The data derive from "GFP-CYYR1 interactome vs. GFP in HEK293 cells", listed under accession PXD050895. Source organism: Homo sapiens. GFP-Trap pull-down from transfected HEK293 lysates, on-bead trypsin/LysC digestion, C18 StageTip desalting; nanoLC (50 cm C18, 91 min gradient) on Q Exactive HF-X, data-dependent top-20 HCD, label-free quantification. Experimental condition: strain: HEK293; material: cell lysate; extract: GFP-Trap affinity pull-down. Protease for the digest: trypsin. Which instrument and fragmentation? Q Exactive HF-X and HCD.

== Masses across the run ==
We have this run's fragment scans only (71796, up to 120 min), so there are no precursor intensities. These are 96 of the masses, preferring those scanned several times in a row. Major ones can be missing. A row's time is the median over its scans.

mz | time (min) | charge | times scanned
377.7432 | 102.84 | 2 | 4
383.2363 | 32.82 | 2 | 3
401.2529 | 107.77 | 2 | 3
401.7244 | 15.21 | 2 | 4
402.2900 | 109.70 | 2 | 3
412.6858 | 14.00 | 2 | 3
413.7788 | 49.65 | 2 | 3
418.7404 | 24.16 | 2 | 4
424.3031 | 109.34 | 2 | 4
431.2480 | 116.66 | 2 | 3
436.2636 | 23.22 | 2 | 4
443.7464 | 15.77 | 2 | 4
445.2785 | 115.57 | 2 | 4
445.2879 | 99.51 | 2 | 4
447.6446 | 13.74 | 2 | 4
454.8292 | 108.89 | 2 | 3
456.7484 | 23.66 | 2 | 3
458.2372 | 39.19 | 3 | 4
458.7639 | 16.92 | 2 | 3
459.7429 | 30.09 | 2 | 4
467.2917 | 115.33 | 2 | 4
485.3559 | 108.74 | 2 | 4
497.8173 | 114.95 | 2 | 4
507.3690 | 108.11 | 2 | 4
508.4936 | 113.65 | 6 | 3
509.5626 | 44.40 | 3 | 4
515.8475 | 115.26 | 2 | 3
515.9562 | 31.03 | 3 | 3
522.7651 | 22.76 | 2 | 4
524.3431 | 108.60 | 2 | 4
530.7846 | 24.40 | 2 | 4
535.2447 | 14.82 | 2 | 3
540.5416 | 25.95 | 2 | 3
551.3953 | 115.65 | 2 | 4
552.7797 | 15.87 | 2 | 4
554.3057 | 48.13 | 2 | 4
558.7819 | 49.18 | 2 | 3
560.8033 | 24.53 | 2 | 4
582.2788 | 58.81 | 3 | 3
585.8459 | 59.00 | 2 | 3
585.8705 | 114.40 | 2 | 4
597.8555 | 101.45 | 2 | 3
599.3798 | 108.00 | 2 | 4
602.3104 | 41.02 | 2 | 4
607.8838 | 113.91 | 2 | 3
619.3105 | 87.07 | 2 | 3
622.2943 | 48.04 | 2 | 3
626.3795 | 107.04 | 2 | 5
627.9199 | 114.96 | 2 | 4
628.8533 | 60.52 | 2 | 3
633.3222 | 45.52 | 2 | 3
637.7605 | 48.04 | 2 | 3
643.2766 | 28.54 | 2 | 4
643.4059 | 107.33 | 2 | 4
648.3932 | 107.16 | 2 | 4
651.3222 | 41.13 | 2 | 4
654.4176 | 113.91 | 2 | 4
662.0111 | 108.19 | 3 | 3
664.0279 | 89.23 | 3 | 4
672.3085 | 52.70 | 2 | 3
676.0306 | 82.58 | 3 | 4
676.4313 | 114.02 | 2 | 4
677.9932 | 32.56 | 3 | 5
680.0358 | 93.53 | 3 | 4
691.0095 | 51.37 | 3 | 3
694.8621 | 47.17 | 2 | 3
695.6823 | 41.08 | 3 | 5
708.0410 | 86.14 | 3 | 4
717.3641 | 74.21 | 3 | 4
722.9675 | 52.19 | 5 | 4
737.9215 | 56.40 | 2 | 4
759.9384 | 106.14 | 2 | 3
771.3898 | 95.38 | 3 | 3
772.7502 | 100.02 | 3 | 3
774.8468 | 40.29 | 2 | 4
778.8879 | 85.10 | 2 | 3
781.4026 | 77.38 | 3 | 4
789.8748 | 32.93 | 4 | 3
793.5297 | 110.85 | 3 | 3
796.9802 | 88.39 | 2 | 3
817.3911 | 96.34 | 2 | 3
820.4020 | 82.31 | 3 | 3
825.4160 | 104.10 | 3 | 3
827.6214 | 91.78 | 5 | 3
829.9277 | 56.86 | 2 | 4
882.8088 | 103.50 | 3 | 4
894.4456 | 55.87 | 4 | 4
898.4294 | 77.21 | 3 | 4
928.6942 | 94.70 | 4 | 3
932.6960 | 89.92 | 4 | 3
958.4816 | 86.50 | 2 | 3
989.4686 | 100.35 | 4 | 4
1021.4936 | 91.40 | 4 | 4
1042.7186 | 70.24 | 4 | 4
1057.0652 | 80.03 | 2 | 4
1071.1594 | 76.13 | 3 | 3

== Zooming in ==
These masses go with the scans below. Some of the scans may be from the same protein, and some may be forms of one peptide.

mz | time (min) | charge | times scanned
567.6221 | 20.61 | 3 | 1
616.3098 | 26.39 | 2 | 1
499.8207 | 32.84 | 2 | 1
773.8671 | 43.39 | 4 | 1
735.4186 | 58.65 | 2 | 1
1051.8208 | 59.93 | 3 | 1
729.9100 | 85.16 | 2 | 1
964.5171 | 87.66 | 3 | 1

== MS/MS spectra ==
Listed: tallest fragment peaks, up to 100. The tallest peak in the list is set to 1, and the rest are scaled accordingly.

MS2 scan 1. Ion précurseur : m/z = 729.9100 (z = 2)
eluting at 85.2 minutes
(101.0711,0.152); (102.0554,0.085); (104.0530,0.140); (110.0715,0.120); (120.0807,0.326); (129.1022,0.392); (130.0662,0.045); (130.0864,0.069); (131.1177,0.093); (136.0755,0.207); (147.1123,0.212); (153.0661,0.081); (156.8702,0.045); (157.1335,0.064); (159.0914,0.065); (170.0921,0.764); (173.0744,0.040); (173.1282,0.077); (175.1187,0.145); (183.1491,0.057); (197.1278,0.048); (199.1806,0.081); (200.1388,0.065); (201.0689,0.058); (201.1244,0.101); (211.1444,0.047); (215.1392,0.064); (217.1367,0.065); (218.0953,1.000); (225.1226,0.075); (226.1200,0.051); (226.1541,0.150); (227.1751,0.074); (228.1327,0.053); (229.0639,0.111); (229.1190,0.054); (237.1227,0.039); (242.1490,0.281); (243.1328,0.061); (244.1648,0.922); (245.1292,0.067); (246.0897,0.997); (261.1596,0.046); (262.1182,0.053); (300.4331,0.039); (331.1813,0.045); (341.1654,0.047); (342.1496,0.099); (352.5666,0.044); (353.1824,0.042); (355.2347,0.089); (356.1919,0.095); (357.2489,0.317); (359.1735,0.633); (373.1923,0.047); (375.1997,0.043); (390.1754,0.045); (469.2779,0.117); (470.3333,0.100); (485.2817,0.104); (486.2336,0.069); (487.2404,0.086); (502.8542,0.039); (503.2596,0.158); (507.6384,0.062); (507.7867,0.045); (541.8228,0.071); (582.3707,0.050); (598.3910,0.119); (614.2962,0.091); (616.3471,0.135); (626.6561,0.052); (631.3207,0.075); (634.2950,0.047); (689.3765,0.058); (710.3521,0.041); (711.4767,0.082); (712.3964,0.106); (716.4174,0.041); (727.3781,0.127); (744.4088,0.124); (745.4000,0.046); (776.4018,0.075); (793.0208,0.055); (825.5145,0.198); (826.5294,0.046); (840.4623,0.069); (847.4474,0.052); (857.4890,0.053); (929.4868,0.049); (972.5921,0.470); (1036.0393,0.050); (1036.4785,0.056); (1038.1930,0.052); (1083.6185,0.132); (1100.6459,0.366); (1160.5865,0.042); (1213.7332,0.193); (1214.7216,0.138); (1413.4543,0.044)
Call: NMLQFNLQILPK, probability 99%
Source protein: Eukaryotic translation initiation factor 3 subunit D (EIF3D, O15371)
Peak labels: {"147.1123": "y1", "244.1648": "y2", "357.2489": "y3", "470.3333": "y4", "598.3910": "y5", "711.4767": "y6", "825.5145": "y7", "972.5921": "y8", "1100.6459": "y9", "1213.7332": "y10", "246.0897": "b2", "359.1735": "b3", "634.2950": "b5", "129.1022": "y1-18", "130.0864": "y1-17", "226.1541": "y2-18", "1083.6185": "y9-17", "229.0639": "b2-17", "341.1654": "b3-18", "342.1496": "b3-17", "218.0953": "a2", "331.1813": "a3", "183.1491": "internal-LP-28", "199.1806": "internal-IL-28", "200.1388": "internal-NL-28", "211.1444": "internal-LP", "217.1367": "internal-ML-28", "227.1751": "internal-IL", "228.1327": "internal-NL", "242.1490": "internal-LQ", "245.1292": "internal-ML", "262.1182": "internal-FN", "355.2347": "internal-LQI", "356.1919": "internal-NLQ", "373.1923": "internal-MLQ", "375.1997": "internal-FNL", "390.1754": "internal-QFN", "469.2779": "internal-NLQI", "503.2596": "internal-LQFN", "101.0711": "immonium Q", "104.0530": "immonium M", "120.0807": "immonium F"}

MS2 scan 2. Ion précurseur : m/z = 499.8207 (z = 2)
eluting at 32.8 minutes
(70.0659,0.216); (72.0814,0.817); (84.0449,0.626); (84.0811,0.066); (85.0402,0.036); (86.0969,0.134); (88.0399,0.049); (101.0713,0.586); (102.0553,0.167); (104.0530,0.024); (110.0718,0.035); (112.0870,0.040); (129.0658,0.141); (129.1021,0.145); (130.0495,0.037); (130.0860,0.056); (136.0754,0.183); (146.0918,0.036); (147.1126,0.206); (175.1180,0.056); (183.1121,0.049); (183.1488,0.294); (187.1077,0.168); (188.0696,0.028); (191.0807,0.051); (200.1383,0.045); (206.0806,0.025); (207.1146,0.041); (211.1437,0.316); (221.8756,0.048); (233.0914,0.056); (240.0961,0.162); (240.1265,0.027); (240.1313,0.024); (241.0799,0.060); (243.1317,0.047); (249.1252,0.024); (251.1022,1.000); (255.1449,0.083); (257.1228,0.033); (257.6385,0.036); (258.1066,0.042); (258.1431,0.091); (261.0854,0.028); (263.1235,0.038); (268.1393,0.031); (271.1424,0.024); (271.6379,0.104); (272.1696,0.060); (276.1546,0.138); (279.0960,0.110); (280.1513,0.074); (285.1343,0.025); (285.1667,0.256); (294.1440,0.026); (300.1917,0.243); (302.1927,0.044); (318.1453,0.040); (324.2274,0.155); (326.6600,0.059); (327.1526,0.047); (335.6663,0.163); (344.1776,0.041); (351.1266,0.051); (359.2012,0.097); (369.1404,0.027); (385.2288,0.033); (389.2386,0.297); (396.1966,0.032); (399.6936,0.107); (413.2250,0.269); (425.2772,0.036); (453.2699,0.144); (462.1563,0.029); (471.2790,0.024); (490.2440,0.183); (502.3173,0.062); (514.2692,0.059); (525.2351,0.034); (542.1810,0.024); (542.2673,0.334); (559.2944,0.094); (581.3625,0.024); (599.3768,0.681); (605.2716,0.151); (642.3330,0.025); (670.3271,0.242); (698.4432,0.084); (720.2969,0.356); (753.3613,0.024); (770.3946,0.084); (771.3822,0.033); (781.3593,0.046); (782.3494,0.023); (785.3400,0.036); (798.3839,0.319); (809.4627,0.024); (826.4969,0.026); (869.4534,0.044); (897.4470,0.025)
Call: none found

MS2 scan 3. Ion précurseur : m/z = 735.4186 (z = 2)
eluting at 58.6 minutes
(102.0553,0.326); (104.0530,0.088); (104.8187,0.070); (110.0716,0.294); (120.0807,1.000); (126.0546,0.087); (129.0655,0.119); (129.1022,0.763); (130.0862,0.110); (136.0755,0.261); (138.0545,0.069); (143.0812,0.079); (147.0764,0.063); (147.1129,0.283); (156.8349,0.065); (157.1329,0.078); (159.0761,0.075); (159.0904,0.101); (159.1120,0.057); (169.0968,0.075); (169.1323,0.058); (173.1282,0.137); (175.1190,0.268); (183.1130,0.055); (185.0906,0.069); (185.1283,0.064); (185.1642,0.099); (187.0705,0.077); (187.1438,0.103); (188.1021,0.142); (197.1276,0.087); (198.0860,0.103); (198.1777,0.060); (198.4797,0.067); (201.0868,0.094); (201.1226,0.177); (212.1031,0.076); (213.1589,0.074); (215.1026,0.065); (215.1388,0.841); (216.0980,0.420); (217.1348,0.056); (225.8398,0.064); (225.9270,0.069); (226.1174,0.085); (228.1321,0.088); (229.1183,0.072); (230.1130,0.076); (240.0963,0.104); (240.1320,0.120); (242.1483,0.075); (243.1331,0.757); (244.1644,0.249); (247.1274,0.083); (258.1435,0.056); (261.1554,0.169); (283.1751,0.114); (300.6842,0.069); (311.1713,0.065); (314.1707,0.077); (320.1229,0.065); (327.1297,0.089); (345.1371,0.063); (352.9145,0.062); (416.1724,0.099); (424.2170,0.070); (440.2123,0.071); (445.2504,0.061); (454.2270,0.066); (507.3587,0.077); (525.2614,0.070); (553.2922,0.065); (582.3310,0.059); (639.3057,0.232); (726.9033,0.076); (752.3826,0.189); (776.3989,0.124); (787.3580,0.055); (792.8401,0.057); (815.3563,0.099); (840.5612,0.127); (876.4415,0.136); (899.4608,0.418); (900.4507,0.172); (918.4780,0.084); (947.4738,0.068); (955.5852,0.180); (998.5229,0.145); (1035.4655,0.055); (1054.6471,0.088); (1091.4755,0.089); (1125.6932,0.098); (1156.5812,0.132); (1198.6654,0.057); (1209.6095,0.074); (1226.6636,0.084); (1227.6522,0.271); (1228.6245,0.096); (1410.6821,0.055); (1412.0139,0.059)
Call: NTEAVDLITRLPK, probability 99%
Source protein: Large ribosomal subunit protein bL27m (MRPL27, Q9P0M9)
Peak labels: {"147.1129": "y1", "244.1644": "y2", "840.5612": "y7", "955.5852": "y8", "1054.6471": "y9", "1125.6932": "y10", "216.0980": "b2", "345.1371": "b3", "416.1724": "b4", "1226.6636": "b11", "129.1022": "y1-18", "130.0862": "y1-17", "198.0860": "b2-18", "327.1297": "b3-18", "188.1021": "a2", "1198.6654": "a11", "726.9033": "precursor-17(2+)", "102.0553": "immonium E"}

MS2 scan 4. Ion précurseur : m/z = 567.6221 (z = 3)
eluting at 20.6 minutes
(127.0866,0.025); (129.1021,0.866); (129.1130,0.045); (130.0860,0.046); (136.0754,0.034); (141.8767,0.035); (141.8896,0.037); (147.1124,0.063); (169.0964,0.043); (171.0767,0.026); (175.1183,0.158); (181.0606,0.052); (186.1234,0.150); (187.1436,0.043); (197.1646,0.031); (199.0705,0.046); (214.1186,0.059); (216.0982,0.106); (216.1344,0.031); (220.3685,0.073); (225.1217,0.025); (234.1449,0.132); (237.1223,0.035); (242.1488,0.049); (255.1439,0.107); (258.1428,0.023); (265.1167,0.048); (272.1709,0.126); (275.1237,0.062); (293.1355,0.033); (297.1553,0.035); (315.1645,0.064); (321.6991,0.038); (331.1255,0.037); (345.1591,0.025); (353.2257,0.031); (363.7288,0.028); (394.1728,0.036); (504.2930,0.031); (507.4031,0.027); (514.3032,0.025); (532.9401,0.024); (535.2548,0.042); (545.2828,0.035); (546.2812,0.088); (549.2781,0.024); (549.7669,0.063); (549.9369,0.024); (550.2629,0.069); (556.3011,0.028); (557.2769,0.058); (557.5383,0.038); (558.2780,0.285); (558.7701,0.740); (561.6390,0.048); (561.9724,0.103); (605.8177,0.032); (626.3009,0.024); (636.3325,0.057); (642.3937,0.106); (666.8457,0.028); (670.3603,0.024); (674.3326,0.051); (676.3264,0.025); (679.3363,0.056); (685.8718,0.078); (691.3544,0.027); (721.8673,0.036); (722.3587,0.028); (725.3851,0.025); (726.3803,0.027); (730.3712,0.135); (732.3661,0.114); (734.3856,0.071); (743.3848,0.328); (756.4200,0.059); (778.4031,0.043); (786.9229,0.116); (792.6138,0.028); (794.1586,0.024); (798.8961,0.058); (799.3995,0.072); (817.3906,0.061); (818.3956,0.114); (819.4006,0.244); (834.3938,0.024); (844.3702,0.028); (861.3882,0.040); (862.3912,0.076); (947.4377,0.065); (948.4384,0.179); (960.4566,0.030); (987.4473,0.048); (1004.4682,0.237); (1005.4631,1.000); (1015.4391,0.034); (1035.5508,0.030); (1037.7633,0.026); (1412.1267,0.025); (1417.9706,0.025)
Call: SQDVQRESEPLREK, probability 90%
Source protein: Transcription termination factor 2 (TTF2, Q9UNY4)
Peak labels: {"147.1124": "y1", "642.3937": "y5", "321.6991": "y5(2+)", "636.3325": "y10(2+)", "685.8718": "y11(2+)", "743.3848": "y12(2+)", "216.0982": "b2", "331.1255": "b3", "129.1021": "y1-18", "130.0860": "y1-17", "258.1428": "y2-18", "734.3856": "y12-18(2+)", "798.8961": "y13-17(2+)", "199.0705": "b2-17", "626.3009": "b11-18(2+)", "129.1130": "immonium R", "799.3995": "y13-17(2+) iso1"}

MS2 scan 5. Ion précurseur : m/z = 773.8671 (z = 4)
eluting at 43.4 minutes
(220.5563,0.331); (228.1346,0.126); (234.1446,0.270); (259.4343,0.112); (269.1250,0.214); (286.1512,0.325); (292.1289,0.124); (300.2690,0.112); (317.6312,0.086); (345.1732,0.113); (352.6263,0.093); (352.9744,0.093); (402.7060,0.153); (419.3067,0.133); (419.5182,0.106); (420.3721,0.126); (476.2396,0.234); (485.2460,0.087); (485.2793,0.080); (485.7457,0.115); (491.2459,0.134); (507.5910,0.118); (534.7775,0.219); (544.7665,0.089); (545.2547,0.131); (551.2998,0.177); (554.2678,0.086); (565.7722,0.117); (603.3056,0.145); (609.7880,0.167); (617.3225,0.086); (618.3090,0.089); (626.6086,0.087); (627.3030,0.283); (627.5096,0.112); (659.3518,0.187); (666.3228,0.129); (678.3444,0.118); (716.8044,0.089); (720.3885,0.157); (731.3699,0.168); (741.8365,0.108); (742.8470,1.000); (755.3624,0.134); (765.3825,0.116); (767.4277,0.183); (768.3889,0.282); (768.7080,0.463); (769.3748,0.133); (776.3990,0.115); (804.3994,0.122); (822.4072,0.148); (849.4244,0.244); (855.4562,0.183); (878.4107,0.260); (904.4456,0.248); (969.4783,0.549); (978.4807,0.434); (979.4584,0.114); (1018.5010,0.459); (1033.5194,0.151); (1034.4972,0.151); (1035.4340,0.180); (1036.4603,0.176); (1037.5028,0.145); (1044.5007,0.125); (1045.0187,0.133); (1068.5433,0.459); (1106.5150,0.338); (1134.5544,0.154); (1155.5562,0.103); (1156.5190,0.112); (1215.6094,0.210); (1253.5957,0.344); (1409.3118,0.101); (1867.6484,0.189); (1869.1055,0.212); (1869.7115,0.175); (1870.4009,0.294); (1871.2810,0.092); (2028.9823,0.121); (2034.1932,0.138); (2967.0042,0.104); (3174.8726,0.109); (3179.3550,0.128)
Call: unassigned

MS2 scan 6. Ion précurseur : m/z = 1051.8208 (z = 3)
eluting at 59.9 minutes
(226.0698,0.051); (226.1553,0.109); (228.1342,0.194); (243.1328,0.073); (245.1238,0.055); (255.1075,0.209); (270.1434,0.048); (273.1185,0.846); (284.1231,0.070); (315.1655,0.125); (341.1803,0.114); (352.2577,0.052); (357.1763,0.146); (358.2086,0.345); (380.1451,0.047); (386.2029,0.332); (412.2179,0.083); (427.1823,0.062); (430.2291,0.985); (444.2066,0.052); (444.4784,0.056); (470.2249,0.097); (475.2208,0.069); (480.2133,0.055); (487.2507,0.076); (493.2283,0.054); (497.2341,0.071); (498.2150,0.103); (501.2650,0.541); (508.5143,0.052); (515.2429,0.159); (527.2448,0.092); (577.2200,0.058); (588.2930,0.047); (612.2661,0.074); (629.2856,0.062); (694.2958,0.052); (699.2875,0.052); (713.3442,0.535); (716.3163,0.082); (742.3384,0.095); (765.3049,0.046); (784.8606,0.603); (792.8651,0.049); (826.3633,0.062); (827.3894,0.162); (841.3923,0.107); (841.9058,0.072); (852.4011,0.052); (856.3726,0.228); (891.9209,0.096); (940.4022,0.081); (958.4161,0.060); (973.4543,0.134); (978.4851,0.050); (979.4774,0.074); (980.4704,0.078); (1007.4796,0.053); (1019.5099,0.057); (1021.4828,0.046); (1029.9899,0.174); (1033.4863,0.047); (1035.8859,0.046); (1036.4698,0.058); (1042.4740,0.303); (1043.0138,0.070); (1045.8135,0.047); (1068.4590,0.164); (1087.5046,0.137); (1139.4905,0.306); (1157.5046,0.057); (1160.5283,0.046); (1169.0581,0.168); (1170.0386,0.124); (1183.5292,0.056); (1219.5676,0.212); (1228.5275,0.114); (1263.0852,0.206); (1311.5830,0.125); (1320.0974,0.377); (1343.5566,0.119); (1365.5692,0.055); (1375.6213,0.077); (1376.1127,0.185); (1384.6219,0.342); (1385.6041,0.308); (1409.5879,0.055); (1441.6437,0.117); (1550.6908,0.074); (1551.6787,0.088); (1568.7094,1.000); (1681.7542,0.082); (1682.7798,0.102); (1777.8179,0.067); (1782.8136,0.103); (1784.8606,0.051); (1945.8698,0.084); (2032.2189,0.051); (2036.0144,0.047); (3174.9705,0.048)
Call: ASNLENSTYDLYTIPKDADSQNPDAPEGK, probability 99%
Source protein: Coatomer subunit alpha (COPA, P53621)
Peak labels: {"430.2291": "y4", "501.2650": "y5", "713.3442": "y7", "357.1763": "y7(2+)", "827.3894": "y8", "1042.4740": "y10", "1157.5046": "y11", "1228.5275": "y12", "1343.5566": "y13", "1568.7094": "y15", "784.8606": "y15(2+)", "841.3923": "y16(2+)", "1782.8136": "y17", "891.9209": "y17(2+)", "1945.8698": "y18", "973.4543": "y18(2+)", "1029.9899": "y19(2+)", "1087.5046": "y20(2+)", "1169.0581": "y21(2+)", "1219.5676": "y22(2+)", "1263.0852": "y23(2+)", "1320.0974": "y24(2+)", "1384.6219": "y25(2+)", "273.1185": "b3", "386.2029": "b4", "515.2429": "b5", "629.2856": "b6", "716.3163": "b7", "1682.7798": "b15", "315.1655": "y3-18", "412.2179": "y4-18", "1139.4905": "y11-18", "1550.6908": "y15-18", "1551.6787": "y15-17", "1021.4828": "y19-17(2+)", "1160.5283": "y21-17(2+)", "1311.5830": "y24-17(2+)", "1375.6213": "y25-18(2+)", "1376.1127": "y25-17(2+)", "255.1075": "b3-18", "497.2341": "b5-18", "498.2150": "b5-17", "612.2661": "b6-17", "699.2875": "b7-17", "245.1238": "a3", "358.2086": "a4", "487.2507": "a5", "1045.8135": "precursor-18(3+)", "226.1553": "internal-PK", "228.1342": "internal-NL", "243.1328": "internal-LE", "284.1231": "internal-PDA", "341.1803": "internal-PKD", "380.1451": "internal-TYD", "444.2066": "internal-SNLE", "493.2283": "internal-TYDL", "527.2448": "internal-PKDAD"}

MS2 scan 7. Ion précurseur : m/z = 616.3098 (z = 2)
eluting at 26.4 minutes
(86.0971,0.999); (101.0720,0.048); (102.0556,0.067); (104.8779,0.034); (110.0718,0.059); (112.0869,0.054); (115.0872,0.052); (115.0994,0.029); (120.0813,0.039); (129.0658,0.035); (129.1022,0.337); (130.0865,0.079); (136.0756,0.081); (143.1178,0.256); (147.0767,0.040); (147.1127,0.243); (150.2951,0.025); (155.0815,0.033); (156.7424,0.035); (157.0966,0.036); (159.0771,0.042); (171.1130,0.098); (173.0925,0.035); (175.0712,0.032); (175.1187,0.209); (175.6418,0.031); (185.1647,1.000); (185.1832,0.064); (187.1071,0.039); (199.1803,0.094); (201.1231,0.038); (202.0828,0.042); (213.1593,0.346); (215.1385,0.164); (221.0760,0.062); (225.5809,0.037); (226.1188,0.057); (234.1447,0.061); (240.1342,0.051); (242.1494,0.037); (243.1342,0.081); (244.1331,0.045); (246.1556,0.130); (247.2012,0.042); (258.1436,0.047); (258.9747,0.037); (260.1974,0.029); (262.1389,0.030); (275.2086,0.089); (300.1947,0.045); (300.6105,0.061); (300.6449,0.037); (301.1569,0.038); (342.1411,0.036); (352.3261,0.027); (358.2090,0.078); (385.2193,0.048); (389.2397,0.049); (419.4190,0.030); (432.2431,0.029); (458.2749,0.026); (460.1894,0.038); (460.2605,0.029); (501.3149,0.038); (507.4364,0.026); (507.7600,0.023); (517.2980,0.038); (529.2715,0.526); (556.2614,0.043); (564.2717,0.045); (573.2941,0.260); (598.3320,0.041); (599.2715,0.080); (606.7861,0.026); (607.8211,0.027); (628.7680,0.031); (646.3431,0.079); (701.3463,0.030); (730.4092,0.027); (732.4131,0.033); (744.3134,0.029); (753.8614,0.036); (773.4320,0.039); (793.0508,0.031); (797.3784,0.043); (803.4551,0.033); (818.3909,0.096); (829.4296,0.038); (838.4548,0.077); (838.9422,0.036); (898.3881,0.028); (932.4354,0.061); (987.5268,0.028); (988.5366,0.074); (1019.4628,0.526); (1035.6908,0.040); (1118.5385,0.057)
Call: IVSNGDEQLEK, probability 99%
Source protein: Rab GTPase-activating protein 1-like (RABGAP1L, Q5R372)
Peak labels: {"147.1127": "y1", "389.2397": "y3", "517.2980": "y4", "646.3431": "y5", "818.3909": "y7", "932.4354": "y8", "1019.4628": "y9", "1118.5385": "y10", "213.1593": "b2", "300.1947": "b3", "129.1022": "y1-18", "130.0865": "y1-17", "258.1436": "y2-18", "185.1647": "a2", "187.1071": "internal-VS", "202.0828": "internal-SN", "215.1385": "internal-LE-28", "242.1494": "internal-QL", "243.1342": "internal-LE", "86.0971": "immonium L/I", "101.0720": "immonium Q", "102.0556": "immonium E"}

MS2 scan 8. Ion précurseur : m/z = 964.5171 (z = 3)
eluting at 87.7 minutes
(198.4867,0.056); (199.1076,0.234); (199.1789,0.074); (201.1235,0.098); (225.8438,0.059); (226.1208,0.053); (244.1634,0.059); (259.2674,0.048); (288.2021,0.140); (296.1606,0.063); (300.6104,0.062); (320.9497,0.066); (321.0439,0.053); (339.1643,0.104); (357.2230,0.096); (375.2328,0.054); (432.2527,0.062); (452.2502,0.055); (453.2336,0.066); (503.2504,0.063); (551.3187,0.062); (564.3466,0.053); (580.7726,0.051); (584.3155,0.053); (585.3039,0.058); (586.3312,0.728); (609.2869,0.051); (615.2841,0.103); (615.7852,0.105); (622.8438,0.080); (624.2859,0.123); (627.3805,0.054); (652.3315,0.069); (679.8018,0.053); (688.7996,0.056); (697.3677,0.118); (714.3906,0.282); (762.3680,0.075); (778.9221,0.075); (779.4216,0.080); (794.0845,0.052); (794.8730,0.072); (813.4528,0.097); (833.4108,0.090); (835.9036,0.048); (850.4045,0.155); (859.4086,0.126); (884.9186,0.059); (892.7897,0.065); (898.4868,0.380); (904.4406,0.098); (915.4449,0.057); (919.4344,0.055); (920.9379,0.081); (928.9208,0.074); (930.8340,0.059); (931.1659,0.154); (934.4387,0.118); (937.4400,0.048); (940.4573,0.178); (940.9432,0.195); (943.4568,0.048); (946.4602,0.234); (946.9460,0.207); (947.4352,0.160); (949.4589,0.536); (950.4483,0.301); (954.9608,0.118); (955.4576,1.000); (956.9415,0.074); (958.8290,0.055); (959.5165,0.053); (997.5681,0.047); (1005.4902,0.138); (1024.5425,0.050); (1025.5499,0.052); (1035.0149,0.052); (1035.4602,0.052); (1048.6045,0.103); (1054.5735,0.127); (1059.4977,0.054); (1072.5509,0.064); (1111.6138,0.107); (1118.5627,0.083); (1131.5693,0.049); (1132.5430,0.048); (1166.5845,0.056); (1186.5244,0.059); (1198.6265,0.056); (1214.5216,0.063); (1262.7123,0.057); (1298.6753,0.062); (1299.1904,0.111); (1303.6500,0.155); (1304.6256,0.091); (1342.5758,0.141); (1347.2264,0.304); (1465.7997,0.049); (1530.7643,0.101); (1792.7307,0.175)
Call: TPPPELLQTLTAVGGIGQLTAAKEESGGR, probability 90%
Source protein: Huntingtin (HTT, P42858)
Peak labels: {"762.3680": "y7", "833.4108": "y8", "904.4406": "y9", "1005.4902": "y10", "503.2504": "y10(2+)", "1118.5627": "y11", "1303.6500": "y13", "652.3315": "y13(2+)", "1530.7643": "y16", "1072.5509": "y22(2+)", "1298.6753": "y26(2+)", "1347.2264": "y27(2+)", "898.4868": "y27(3+)", "930.8340": "y28(3+)", "199.1076": "b2", "296.1606": "b3", "1262.7123": "b12", "959.5165": "b9-18", "958.8290": "precursor-17(3+)", "931.1659": "y28(3+) iso1"}

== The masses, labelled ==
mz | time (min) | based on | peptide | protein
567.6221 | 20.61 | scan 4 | SQDVQRESEPLREK | TTF2
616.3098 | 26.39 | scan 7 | IVSNGDEQLEK | RABGAP1L
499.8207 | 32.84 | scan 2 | no label | -
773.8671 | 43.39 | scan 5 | no label | -
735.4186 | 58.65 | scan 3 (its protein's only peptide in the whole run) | NTEAVDLITRLPK | MRPL27 (rests on one peptide)
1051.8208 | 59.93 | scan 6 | ASNLENSTYDLYTIPKDADSQNPDAPEGK | COPA
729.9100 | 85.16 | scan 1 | NMLQFNLQILPK | EIF3D
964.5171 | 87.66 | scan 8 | TPPPELLQTLTAVGGIGQLTAAKEESGGR | HTT